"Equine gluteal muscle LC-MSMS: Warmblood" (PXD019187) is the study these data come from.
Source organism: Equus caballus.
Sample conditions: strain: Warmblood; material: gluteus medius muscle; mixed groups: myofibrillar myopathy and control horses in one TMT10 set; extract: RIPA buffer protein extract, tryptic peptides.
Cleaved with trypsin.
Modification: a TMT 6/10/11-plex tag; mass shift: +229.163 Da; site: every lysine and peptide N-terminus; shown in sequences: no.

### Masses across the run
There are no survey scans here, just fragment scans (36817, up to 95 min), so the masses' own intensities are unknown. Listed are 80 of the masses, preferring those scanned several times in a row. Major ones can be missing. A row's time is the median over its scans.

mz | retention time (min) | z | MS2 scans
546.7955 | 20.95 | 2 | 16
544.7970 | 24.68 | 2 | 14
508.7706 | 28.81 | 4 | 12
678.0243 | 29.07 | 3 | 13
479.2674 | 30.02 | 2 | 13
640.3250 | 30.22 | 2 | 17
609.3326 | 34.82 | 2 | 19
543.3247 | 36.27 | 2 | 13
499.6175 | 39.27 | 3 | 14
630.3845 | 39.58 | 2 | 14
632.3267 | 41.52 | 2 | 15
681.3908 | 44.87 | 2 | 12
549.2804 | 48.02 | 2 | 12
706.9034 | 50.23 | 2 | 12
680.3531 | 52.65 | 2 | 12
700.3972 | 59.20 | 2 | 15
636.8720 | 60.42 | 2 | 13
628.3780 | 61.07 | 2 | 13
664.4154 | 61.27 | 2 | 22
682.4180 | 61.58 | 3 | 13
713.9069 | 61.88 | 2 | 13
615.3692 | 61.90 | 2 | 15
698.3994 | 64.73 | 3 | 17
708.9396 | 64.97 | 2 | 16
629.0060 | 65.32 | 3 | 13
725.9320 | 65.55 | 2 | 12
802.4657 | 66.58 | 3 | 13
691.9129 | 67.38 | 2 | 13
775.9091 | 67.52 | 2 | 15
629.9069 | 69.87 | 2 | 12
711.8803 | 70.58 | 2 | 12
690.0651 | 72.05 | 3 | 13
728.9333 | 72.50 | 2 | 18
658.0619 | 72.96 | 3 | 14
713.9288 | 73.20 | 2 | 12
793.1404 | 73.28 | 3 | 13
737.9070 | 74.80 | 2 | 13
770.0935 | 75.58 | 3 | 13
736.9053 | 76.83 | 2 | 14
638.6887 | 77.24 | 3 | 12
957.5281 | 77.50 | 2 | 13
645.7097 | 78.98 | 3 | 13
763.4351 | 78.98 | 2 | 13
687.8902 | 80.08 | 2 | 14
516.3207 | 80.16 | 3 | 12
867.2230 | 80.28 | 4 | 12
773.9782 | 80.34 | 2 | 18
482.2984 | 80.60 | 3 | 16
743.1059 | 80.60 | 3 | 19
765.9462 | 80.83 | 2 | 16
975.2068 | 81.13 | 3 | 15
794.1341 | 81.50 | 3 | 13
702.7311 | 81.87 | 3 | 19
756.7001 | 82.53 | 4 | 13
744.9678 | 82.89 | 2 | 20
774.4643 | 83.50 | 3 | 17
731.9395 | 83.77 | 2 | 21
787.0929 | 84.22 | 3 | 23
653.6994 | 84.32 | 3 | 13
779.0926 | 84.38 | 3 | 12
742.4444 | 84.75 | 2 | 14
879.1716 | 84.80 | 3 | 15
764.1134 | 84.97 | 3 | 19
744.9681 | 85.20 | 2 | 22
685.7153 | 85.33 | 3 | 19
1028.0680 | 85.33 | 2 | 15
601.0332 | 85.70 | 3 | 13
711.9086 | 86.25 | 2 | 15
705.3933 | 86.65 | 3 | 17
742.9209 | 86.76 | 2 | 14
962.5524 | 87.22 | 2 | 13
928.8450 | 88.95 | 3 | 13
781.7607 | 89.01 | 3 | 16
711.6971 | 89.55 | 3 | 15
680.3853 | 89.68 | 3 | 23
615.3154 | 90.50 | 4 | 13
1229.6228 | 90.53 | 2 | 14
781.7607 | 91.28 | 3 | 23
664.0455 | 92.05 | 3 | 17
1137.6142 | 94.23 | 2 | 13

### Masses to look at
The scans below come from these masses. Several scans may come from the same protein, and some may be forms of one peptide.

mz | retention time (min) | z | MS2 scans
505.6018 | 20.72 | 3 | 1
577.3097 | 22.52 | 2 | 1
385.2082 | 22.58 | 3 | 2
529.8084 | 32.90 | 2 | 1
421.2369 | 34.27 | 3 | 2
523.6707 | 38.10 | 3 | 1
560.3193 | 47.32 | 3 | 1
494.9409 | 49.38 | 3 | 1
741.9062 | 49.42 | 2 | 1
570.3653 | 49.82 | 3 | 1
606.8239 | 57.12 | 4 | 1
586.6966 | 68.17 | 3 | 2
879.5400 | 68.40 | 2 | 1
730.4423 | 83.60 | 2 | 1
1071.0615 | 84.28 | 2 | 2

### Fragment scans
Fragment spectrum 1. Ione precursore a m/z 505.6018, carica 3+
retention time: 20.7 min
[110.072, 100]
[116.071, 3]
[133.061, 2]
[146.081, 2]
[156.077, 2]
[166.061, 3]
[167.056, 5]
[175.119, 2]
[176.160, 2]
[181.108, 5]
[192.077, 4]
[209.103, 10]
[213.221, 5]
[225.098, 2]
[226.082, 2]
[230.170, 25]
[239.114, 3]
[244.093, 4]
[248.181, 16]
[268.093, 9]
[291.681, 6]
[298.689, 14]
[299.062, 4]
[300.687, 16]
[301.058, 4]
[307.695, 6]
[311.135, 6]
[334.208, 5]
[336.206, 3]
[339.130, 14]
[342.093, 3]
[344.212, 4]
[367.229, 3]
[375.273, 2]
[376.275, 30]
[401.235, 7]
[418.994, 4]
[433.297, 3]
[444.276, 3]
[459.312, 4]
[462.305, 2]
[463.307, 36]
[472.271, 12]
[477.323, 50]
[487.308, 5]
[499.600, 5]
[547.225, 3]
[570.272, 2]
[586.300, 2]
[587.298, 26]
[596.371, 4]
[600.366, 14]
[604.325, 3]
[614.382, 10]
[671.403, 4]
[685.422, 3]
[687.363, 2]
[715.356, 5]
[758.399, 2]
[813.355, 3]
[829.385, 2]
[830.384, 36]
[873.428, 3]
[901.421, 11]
Possible identities: {"NGADQDAHTK": "high, 99%"}
Source protein: Ankyrin 2 (ANK2, F6SQP2)
Assignments: 110.072: Imm-H; 181.108: int. AH-CO; 209.103: int. AH; 230.170: cleaved tag; 239.114: int. HT; 244.093: int. DQ; 298.689: y3-H2O²⁺; 307.695: y3²⁺; 334.208: y4-H2O²⁺; 344.212: b1; 376.275: y1; 401.235: b2; 444.276: a3; 459.312: y2-H2O; 472.271: b3; 477.323: y2; 499.600: precursor-H2O³⁺; 570.272: b9²⁺; 586.300: y9²⁺; 587.298: b4; 596.371: y3-H2O; 614.382: y3; 685.422: y4; 687.363: a5; 715.356: b5; 813.355: b6-NH3; 830.384: b6; 873.428: a7; 901.421: b7

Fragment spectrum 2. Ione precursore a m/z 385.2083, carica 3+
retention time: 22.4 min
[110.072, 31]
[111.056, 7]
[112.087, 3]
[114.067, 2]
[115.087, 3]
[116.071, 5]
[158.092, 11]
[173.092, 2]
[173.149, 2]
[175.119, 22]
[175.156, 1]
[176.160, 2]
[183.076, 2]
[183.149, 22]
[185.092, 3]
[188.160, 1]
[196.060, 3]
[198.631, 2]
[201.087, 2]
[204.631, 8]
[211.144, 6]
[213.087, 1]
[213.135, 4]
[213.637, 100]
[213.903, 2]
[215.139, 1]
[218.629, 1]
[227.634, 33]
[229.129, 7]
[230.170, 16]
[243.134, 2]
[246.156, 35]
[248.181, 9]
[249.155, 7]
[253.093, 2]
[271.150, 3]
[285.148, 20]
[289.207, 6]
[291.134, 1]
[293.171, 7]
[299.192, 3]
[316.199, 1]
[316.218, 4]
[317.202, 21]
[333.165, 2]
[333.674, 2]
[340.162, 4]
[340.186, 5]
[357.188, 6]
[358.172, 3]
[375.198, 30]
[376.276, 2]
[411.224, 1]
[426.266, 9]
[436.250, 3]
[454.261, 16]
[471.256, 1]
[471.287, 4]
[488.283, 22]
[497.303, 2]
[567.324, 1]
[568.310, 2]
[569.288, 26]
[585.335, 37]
Possible identities: {"SHDPIEAR": "high, 99%"}
Source protein: Ankyrin 2 (ANK2, F6SQP2)
Assignments: 110.072: Imm-H; 112.087: Imm-R-NH3; 158.092: y1-NH3; 173.092: int. EA-CO; 175.119: y1; 183.076: int. EA-H2O; 183.149: int. PI-CO; 185.092: int. DP-CO; 201.087: int. EA; 211.144: int. PI; 213.087: int. DP; 215.139: int. IE-CO; 218.629: b2-H2O²⁺; 227.634: b2²⁺; 229.129: y2-NH3; 230.170: cleaved tag; 243.134: int. IE; 246.156: y2; 253.093: int. HD; 285.148: b3²⁺; 289.207: a1; 293.171: y5²⁺; 317.202: b1; 333.674: b4²⁺; 340.186: int. PIE; 357.188: y3-H2O; 358.172: y3-NH3; 375.198: y3; 411.224: int. PIEA; 426.266: a2; 436.250: b2-H2O; 454.261: b2; 471.256: y4-NH3; 488.283: y4; 567.324: y5-H2O; 568.310: y5-NH3; 569.288: b3; 585.335: y5

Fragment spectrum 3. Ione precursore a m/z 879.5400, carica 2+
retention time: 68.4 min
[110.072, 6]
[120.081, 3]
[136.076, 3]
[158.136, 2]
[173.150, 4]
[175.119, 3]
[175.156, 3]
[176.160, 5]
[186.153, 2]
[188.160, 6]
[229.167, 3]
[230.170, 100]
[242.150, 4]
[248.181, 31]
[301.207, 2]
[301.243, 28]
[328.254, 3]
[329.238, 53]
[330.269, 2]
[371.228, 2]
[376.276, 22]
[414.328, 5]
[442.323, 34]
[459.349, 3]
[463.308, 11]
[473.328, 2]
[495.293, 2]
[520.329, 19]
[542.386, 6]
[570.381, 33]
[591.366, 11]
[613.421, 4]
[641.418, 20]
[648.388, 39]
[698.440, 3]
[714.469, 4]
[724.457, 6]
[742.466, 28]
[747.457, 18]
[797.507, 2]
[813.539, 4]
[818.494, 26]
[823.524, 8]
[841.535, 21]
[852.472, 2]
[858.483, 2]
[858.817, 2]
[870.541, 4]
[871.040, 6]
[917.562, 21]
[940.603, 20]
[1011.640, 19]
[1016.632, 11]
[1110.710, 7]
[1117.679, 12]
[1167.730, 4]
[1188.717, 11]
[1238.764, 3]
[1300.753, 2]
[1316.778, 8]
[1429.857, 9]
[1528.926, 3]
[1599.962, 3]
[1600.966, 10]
Possible identities: {"VLQATVVAVGAGSK": "high, 99%"}
Source protein: 10 kDa heat shock protein, mitochondrial (HSPE1, A0A9L0SWR6)
Assignments: 230.170: cleaved tag; 242.150: int. LQ; 301.243: a1; 329.238: b1; 371.228: int. ATVV; 376.276: y1; 414.328: a2; 442.323: b2; 463.308: y2; 520.329: y3; 542.386: a3; 570.381: b3; 591.366: y4; 613.421: a4; 641.418: b4; 648.388: y5; 714.469: a5; 724.457: b5-H2O; 742.466: b5; 747.457: y6; 813.539: a6; 818.494: y7; 823.524: b6-H2O; 841.535: b6; 870.541: precursor-H2O²⁺; 871.040: precursor-NH3²⁺; 917.562: y8; 940.603: b7; 1011.640: b8; 1016.632: y9; 1110.710: b9; 1117.679: y10; 1167.730: b10; 1188.717: y11; 1238.764: b11; 1316.778: y12; 1429.857: y13

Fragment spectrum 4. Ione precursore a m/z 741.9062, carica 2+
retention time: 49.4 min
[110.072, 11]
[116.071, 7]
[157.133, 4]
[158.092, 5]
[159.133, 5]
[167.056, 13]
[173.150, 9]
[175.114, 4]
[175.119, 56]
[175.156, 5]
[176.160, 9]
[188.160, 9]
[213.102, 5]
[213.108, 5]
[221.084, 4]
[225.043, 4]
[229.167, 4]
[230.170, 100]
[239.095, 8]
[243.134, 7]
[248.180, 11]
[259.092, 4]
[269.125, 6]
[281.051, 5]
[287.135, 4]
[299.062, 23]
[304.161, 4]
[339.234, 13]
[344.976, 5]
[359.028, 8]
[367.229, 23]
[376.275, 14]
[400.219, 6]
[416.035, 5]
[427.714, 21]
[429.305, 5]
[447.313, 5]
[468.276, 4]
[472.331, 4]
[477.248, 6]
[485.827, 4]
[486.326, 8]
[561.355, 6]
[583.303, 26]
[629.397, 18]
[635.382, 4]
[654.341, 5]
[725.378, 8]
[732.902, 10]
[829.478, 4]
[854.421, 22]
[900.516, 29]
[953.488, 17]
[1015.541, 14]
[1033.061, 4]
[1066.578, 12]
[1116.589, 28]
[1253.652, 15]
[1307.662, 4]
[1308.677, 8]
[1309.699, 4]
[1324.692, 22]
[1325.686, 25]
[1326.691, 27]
Possible identities: {"HTDAAEVLLER": "high, 99%"}
Source protein: 3-hydroxyisobutyryl-CoA hydrolase (HIBCH, F7CEN7)
Assignments: 110.072: Imm-H; 158.092: y1-NH3; 175.119: y1; 230.170: cleaved tag; 243.134: int. LE; 287.135: y2-NH3; 304.161: y2; 339.234: a1; 367.229: b1; 400.219: y3-NH3; 427.714: b6²⁺; 468.276: b2; 477.248: b7²⁺; 583.303: b3; 629.397: y5; 654.341: b4; 725.378: b5; 732.902: precursor-H2O²⁺; 829.478: y7; 854.421: b6; 900.516: y8; 953.488: b7; 1015.541: y9; 1066.578: b8; 1116.589: y10

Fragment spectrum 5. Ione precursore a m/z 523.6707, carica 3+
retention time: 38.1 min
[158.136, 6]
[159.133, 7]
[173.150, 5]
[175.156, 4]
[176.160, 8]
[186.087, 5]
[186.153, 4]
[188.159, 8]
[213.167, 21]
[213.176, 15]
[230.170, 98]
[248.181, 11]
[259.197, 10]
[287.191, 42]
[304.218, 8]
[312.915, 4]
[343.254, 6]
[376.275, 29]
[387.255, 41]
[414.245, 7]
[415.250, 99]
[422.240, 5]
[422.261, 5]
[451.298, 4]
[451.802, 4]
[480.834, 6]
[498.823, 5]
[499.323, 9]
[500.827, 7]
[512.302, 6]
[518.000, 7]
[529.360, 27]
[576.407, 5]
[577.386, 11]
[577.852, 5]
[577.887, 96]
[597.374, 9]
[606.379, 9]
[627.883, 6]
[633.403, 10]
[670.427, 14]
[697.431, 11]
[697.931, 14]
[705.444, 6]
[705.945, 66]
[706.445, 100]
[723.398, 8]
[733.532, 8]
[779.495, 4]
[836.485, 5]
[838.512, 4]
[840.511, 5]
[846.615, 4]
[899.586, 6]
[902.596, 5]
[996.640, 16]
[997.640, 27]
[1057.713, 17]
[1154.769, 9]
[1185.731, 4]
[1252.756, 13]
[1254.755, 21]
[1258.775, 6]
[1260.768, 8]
Possible identities: {"GQPPNLKK": "high, 99%"}
Source protein: NADH:ubiquinone oxidoreductase subunit V3 (NDUFV3, A0A3Q2LSK6)
Assignments: 230.170: cleaved tag; 259.197: a1; 287.191: b1; 376.275: y1; 387.255: a2; 415.250: b2; 422.240: int. PPNL; 480.834: y4²⁺; 512.302: b3; 518.000: precursor-NH3³⁺; 529.360: y5²⁺; 577.887: y6²⁺; 597.374: b7²⁺; 633.403: y7-NH3²⁺; 723.398: b5; 733.532: y2; 779.495: int. PPNLK; 836.485: b6; 846.615: y3; 1057.713: y5; 1154.769: y6

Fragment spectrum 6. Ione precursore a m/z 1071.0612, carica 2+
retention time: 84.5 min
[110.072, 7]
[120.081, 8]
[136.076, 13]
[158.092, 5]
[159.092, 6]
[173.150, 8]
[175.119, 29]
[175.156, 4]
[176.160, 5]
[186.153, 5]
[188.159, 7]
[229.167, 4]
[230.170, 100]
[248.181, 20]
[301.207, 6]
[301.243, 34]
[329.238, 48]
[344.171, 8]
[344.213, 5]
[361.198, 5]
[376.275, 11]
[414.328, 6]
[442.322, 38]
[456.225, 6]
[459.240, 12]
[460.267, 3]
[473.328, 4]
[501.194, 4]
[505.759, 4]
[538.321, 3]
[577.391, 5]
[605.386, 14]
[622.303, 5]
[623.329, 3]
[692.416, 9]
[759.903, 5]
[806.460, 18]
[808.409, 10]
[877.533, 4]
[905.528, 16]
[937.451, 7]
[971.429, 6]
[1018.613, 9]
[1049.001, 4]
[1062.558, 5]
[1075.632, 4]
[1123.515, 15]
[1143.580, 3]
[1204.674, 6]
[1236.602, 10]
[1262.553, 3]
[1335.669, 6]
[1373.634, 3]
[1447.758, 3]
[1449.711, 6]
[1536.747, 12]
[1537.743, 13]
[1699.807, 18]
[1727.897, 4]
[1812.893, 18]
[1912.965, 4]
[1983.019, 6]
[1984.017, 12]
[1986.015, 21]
Possible identities: {"VLYSNVLGEENAYVWR": "high, 99%"}
Source protein: Solute carrier family 25 member 3 (SLC25A3, F7D0U2)
Assignments: 136.076: Imm-Y; 158.092: y1-NH3; 159.092: Imm-W; 175.119: y1; 230.170: cleaved tag; 301.243: a1; 329.238: b1; 344.171: y2-NH3; 361.198: y2; 414.328: a2; 442.322: b2; 460.267: y3; 577.391: a3; 605.386: b3; 623.329: y4; 692.416: b4; 806.460: b5; 808.409: y6; 877.533: a6; 905.528: b6; 937.451: y7; 1018.613: b7; 1062.558: precursor-NH3²⁺; 1075.632: b8; 1123.515: y9; 1204.674: b9; 1236.602: y10; 1335.669: y11; 1447.758: b11; 1449.711: y12; 1536.747: y13; 1537.743: y13 M+1; 1699.807: y14; 1812.893: y15

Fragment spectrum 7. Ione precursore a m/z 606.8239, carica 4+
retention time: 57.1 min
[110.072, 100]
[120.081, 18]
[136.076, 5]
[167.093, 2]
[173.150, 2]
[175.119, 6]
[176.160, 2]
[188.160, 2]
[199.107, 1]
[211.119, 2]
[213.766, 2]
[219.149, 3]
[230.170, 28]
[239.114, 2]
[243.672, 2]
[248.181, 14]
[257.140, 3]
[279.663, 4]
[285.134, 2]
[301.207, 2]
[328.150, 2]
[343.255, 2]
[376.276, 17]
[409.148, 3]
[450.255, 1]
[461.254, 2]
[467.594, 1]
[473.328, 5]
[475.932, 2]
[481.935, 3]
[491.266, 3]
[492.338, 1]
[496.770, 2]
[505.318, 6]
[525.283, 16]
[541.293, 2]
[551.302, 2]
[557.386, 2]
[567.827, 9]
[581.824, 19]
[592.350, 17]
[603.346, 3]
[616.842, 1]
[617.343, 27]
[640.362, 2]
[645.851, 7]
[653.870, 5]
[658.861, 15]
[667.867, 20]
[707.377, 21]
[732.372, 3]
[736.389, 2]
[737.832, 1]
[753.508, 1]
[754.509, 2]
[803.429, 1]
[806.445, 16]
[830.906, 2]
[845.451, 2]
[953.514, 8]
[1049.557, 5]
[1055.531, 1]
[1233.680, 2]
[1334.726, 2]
Possible identities: {"GRDVYTAGIATHFVDSEK": "high, 99%"}
Source protein: 3-hydroxyisobutyryl-CoA hydrolase (HIBCH, F7CEN7)
Assignments: 110.072: Imm-H; 120.081: Imm-F; 136.076: Imm-Y; 211.119: int. TH-CO; 230.170: cleaved tag; 239.114: int. TH; 257.140: int. HF-CO; 279.663: b3²⁺; 285.134: int. HF; 376.276: y1; 461.254: b6²⁺; 491.266: b12³⁺; 496.770: b7²⁺; 505.318: y2; 525.283: b8²⁺; 541.293: b3-NH3; 581.824: b9²⁺; 592.350: y3; 617.343: b10²⁺; 640.362: b4-NH3; 658.861: b11-H2O²⁺; 667.867: b11²⁺; 707.377: y4; 736.389: b12²⁺; 803.429: b5-NH3; 806.445: y5; 953.514: y6; 1049.557: b8; 1233.680: b10; 1334.726: b11

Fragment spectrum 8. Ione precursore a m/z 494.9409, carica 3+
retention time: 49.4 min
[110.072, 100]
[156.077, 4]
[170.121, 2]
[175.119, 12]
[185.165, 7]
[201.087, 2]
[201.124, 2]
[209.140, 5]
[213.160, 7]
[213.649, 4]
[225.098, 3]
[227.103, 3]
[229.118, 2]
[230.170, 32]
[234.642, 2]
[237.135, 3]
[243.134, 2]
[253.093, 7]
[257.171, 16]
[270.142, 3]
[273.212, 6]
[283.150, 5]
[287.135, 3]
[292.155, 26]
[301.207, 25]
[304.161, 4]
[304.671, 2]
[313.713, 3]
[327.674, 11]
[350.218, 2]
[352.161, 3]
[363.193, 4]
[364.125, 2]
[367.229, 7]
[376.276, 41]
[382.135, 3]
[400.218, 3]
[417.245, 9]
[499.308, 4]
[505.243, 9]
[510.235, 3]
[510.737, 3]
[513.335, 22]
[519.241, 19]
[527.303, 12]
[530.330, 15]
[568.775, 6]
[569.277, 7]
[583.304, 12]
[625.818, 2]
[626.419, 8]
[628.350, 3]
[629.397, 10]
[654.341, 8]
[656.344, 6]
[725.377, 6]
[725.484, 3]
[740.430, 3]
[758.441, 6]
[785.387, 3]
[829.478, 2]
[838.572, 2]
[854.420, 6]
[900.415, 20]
The same neutral mass as scan 4, in a different charge state and at about the same time. Shared peaks include scan 4's b3, b4, b5, b6, y1, y2, y5 and y7.
Possible identities: {"HTDAAEVLLER": "high, 99%"}
Source protein: 3-hydroxyisobutyryl-CoA hydrolase (HIBCH, F7CEN7)
Assignments: 110.072: Imm-H; 175.119: y1; 185.165: int. VL-CO; 201.087: int. AE; 201.124: int. EV-CO; 213.160: int. VL; 229.118: int. EV; 230.170: cleaved tag; 234.642: b2²⁺; 243.134: int. LE; 283.150: b3-H2O²⁺; 287.135: y2-NH3; 292.155: b3²⁺; 304.161: y2; 327.674: b4²⁺; 363.193: b5²⁺; 367.229: b1; 400.218: y3-NH3; 417.245: y3; 530.330: y4; 583.304: b3; 629.397: y5; 654.341: b4; 725.377: b5; 740.430: y6-H2O; 758.441: y6; 829.478: y7; 854.420: b6

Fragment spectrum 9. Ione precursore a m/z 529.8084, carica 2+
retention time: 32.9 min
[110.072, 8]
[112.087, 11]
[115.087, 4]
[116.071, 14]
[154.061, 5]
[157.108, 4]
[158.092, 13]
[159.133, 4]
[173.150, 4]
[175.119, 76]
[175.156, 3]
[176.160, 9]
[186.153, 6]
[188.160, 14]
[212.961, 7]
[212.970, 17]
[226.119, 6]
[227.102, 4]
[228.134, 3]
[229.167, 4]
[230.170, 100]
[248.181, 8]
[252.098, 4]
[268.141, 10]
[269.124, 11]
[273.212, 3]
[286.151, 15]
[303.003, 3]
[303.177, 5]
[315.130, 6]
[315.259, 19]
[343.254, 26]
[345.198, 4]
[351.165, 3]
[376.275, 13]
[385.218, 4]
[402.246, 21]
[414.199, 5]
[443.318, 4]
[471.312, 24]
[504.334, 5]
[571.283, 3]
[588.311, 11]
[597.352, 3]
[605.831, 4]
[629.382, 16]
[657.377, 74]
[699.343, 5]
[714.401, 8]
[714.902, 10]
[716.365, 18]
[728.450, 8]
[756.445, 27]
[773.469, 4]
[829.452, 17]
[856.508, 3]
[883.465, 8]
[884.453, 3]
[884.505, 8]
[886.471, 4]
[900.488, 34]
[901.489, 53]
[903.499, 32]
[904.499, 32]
Possible identities: {"LQGEVQR": "medium, 75%"}
Assignments: 112.087: Imm-R-NH3; 157.108: y1-H2O; 158.092: y1-NH3; 175.119: y1; 230.170: cleaved tag; 286.151: y2-NH3; 303.177: y2; 315.130: int. QGE; 315.259: a1; 343.254: b1; 385.218: y3-NH3; 402.246: y3; 414.199: int. QGEV; 443.318: a2; 471.312: b2; 571.283: y5-NH3; 588.311: y5; 629.382: a4; 657.377: b4; 699.343: y6-NH3; 716.365: y6; 728.450: a5; 756.445: b5; 856.508: a6; 884.505: b6

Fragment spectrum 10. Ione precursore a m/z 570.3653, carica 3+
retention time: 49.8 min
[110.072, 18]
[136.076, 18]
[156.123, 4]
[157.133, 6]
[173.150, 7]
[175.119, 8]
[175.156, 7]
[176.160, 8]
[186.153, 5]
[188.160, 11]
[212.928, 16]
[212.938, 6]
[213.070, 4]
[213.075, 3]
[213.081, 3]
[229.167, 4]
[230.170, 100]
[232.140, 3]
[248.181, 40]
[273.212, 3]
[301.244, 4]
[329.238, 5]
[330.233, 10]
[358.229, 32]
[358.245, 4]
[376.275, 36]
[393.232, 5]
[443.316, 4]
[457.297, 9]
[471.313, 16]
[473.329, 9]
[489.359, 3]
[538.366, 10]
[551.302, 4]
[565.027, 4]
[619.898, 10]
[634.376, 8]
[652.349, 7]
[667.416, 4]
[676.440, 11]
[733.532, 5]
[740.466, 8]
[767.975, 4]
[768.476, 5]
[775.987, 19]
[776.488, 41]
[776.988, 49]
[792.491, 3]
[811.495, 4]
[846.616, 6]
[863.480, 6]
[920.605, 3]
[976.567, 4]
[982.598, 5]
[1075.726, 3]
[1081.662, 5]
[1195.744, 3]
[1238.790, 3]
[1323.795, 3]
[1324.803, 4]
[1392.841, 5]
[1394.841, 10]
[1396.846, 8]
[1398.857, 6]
Possible identities: {"QIYTQLKK": "high, 99%"}
Source protein: 3-hydroxyisobutyryl-CoA hydrolase (HIBCH, F7CEN7)
Assignments: 136.076: Imm-Y; 230.170: cleaved tag; 330.233: a1; 358.229: b1; 376.275: y1; 443.316: a2; 471.313: b2; 538.366: y5²⁺; 619.898: y6²⁺; 634.376: b3; 667.416: b7²⁺; 676.440: y7²⁺; 733.532: y2; 846.616: y3; 863.480: b5; 976.567: b6; 1075.726: y5; 1238.790: y6

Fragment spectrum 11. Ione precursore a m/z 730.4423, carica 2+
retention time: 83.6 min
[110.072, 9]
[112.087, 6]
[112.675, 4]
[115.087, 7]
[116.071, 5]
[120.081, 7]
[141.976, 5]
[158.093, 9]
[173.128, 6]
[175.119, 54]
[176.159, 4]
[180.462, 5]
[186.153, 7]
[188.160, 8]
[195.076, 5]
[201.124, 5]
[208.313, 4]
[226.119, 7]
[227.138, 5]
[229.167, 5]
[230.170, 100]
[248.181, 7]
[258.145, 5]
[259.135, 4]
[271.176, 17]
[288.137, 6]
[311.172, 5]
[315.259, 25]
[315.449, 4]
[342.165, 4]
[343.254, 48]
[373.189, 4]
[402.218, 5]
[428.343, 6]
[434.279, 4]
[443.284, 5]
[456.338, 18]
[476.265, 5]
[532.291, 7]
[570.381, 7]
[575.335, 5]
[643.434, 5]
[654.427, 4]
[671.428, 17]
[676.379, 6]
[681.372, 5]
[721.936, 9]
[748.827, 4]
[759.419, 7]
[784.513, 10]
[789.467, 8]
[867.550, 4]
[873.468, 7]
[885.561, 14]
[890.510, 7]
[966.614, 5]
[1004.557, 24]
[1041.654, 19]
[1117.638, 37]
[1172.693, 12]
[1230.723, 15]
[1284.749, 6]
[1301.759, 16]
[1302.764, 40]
Possible identities: {"LLNTLTVGMIR": "high, 99%"}
Source protein: 3-hydroxyisobutyryl-CoA hydrolase (HIBCH, F7CEN7)
Assignments: 112.087: Imm-R-NH3; 158.093: y1-NH3; 173.128: int. TV-CO; 175.119: y1; 201.124: int. TV; 230.170: cleaved tag; 258.145: int. TVG; 271.176: y2-NH3; 288.137: int. VGM; 315.259: a1; 343.254: b1; 402.218: y3-NH3; 428.343: a2; 456.338: b2; 476.265: y4; 570.381: b3; 575.335: y5; 643.434: a4; 671.428: b4; 676.379: y6; 721.936: precursor-NH3²⁺; 784.513: b5; 789.467: y7; 867.550: b6-H2O; 885.561: b6; 890.510: y8; 966.614: b7-H2O; 1004.557: y9; 1041.654: b8; 1117.638: y10; 1172.693: b9

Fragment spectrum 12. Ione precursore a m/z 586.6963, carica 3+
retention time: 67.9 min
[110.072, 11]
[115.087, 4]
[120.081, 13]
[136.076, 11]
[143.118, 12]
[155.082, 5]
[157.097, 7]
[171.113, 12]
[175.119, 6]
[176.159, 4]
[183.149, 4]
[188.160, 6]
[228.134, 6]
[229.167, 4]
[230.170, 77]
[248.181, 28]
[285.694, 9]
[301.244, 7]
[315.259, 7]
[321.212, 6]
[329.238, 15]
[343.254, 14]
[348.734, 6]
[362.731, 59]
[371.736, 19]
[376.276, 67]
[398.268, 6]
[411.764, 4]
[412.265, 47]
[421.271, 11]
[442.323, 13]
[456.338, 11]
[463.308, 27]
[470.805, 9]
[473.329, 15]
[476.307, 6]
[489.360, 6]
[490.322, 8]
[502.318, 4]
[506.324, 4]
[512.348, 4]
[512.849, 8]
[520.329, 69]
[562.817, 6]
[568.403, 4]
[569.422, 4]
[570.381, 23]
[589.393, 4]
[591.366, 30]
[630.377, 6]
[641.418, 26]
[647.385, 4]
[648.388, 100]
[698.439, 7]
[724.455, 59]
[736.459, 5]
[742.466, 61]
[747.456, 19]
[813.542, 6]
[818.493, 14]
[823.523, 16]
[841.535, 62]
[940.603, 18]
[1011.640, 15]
The same neutral mass as scan 3, at another charge. Shared peaks include that scan's b8, y1, y2, y3, y4, y5, y6 and y7.
Possible identities: {"VLQATVVAVGAGSK": "high, 99%"}
Source protein: 10 kDa heat shock protein, mitochondrial (HSPE1, A0A9L0SWR6)
Assignments: 143.118: int. VA-CO; 157.097: int. VG; 171.113: int. VA; 228.134: int. AVG; 230.170: cleaved tag; 301.244: a1; 329.238: b1; 376.276: y1; 442.323: b2; 463.308: y2; 502.318: y3-H2O; 520.329: y3; 570.381: b3; 591.366: y4; 630.377: y5-H2O; 641.418: b4; 648.388: y5; 724.455: b5-H2O; 742.466: b5; 747.456: y6; 813.542: a6; 818.493: y7; 823.523: b6-H2O; 841.535: b6; 940.603: b7; 1011.640: b8

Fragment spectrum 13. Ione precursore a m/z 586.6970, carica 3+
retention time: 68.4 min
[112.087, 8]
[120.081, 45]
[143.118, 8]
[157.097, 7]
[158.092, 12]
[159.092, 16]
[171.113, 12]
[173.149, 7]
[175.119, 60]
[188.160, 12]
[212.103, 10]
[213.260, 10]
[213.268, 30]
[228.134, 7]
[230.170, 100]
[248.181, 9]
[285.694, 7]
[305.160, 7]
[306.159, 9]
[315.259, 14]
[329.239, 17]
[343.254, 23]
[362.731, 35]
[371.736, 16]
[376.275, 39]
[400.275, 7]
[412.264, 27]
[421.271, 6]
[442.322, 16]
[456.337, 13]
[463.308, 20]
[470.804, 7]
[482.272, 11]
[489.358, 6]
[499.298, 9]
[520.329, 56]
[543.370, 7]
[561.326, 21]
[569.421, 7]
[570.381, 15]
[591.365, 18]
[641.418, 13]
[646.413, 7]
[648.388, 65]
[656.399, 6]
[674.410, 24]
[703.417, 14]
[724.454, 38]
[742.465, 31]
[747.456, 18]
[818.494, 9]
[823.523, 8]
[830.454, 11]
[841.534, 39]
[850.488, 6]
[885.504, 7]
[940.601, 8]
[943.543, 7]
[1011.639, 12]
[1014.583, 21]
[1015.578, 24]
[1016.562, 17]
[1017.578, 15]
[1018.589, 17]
Same precursor as scan 12. The peaks in common include that scan's b8, y1, y2, y3, y4, y5, y6 and y7.
Possible identities: {"VLQATVVAVGAGSK": "high, 99%"}
Source protein: 10 kDa heat shock protein, mitochondrial (HSPE1, A0A9L0SWR6)
Assignments: 228.134: int. AVG; 230.170: cleaved tag; 329.239: b1; 376.275: y1; 442.322: b2; 463.308: y2; 520.329: y3; 570.381: b3; 591.365: y4; 641.418: b4; 648.388: y5; 724.454: b5-H2O; 742.465: b5; 747.456: y6; 818.494: y7; 823.523: b6-H2O; 841.534: b6; 940.601: b7; 1011.639: b8

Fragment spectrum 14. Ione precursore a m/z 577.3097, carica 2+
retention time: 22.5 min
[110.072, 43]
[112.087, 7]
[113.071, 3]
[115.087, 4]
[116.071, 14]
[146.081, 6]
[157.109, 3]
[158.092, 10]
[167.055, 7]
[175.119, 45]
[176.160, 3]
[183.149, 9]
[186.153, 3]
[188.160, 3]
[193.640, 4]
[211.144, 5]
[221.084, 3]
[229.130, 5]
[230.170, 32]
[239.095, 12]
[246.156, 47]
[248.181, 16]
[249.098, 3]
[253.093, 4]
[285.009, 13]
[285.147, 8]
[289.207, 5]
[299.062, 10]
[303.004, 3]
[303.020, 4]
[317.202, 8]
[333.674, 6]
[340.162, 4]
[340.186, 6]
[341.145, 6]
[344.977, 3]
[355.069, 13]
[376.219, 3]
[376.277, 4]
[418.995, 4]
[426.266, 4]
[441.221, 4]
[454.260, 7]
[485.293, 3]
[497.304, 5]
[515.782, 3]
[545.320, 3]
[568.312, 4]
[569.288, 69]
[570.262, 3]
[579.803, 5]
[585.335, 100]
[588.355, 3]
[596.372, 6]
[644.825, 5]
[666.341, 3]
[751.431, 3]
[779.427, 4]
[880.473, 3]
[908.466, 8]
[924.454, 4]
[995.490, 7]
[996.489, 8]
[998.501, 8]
The same neutral mass as scan 2, at another charge and at about the same time. Shared peaks include that scan's b1, b2, b3, b4²⁺, y1, y2 and y5.
Possible identities: {"SHDPIEAR": "high, 99%"}
Source protein: Ankyrin 2 (ANK2, F6SQP2)
Assignments: 110.072: Imm-H; 112.087: Imm-R-NH3; 157.109: y1-H2O; 158.092: y1-NH3; 175.119: y1; 183.149: int. PI-CO; 211.144: int. PI; 229.130: y2-NH3; 230.170: cleaved tag; 246.156: y2; 253.093: int. HD; 289.207: a1; 317.202: b1; 333.674: b4²⁺; 340.186: int. PIE; 426.266: a2; 454.260: b2; 568.312: precursor-H2O²⁺; 569.288: b3; 585.335: y5; 666.341: b4; 751.431: a5; 779.427: b5; 880.473: a6; 908.466: b6

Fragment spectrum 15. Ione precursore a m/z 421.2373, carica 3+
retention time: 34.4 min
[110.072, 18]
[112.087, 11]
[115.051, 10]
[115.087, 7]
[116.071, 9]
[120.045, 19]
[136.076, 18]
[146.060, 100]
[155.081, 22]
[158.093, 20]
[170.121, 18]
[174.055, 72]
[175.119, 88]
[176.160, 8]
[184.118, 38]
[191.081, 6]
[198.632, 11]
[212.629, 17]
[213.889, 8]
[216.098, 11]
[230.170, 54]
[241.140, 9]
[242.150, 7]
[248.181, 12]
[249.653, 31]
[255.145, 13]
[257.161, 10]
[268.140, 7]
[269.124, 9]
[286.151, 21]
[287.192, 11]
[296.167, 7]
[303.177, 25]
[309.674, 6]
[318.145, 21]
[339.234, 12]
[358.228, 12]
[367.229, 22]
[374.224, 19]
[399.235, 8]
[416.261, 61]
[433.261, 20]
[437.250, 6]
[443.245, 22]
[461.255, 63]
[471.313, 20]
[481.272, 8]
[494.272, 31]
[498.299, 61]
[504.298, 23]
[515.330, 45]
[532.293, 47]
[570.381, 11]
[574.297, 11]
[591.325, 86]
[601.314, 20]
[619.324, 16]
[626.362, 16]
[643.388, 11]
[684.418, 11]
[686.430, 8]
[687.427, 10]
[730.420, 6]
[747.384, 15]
Possible identities: {"GSSASQVLQR": "high, 99%"}
Source protein: Solute carrier family 25 member 3 (SLC25A3, F7D0U2)
Assignments: 112.087: Imm-R-NH3; 158.093: y1-NH3; 175.119: y1; 216.098: int. SQ; 230.170: cleaved tag; 242.150: int. LQ; 249.653: y4-NH3²⁺; 286.151: y2-NH3; 287.192: b1; 303.177: y2; 374.224: b2; 399.235: y3-NH3; 416.261: y3; 433.261: a3; 443.245: b3-H2O; 461.255: b3; 498.299: y4-NH3; 504.298: a4; 515.330: y4; 532.293: b4; 591.325: a5; 601.314: b5-H2O; 619.324: b5; 626.362: y5-NH3; 643.388: y5; 730.420: y6; 747.384: b6

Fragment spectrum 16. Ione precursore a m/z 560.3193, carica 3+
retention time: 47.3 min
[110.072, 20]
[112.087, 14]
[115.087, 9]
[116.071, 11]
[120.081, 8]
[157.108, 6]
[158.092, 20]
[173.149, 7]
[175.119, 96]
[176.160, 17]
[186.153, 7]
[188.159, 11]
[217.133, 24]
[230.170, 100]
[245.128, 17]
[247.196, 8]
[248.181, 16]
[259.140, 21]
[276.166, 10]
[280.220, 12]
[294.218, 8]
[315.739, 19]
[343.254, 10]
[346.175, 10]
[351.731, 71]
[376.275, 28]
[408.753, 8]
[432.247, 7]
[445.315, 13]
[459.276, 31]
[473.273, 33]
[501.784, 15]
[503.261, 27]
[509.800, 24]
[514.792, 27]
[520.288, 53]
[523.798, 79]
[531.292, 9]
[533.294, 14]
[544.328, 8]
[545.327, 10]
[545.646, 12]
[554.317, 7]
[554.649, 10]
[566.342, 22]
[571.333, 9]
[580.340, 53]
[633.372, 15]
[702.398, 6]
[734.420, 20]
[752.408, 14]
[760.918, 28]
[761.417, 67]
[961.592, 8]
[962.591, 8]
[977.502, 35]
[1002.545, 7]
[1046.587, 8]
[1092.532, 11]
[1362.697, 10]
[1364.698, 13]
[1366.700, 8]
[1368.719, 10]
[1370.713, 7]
Possible identities: {"KDNETIPFTR": "high, 99%"}
Source protein: Myopalladin (MYPN, F7CVQ7)
Assignments: 112.087: Imm-R-NH3; 120.081: Imm-F; 157.108: y1-H2O; 158.092: y1-NH3; 175.119: y1; 217.133: int. PF-CO; 230.170: cleaved tag; 245.128: int. PF; 259.140: y2-NH3; 276.166: y2; 294.218: b1²⁺; 346.175: int. PFT; 351.731: b2²⁺; 408.753: b3²⁺; 473.273: b4²⁺; 503.261: y4-NH3; 514.792: b5-H2O²⁺; 520.288: y4; 523.798: b5²⁺; 554.317: precursor-H2O³⁺; 554.649: precursor-NH3³⁺; 571.333: b6-H2O²⁺; 580.340: b6²⁺; 633.372: y5; 702.398: b8²⁺; 734.420: y6; 977.502: y8; 1046.587: b5; 1092.532: y9

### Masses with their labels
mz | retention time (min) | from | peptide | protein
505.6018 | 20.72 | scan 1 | NGADQDAHTK | ANK2
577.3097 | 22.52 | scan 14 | SHDPIEAR | ANK2
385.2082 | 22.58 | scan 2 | SHDPIEAR | ANK2
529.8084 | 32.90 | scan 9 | LQGEVQR (uncertain) | -
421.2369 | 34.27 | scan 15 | GSSASQVLQR | SLC25A3
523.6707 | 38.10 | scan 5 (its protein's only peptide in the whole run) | GQPPNLKK | NDUFV3 (rests on one peptide)
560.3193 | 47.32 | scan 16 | KDNETIPFTR | MYPN
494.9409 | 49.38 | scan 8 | HTDAAEVLLER | HIBCH
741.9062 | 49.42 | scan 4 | HTDAAEVLLER | HIBCH
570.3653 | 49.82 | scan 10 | QIYTQLKK | HIBCH
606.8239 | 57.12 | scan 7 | GRDVYTAGIATHFVDSEK | HIBCH
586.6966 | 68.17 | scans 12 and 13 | VLQATVVAVGAGSK | HSPE1
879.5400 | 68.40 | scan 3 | VLQATVVAVGAGSK | HSPE1
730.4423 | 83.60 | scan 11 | LLNTLTVGMIR | HIBCH
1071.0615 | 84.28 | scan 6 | VLYSNVLGEENAYVWR | SLC25A3

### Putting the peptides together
- Scans 1, 2 and 14: 2 peptides of Ankyrin 2 (ANK2, F6SQP2). These scans cover residues 717-726 and 1336-1343 of its 4019 residues.
- Scans 4, 7, 8, 10 and 11: 4 peptides of 3-hydroxyisobutyryl-CoA hydrolase (HIBCH, F7CEN7). These scans cover residues 31-41, 55-73 and 216-233 of its 398 residues.
- Scans 6 and 15: 2 peptides of Solute carrier family 25 member 3 (SLC25A3, F7D0U2). These scans cover residues 190-205 and 340-349 of its 406 residues.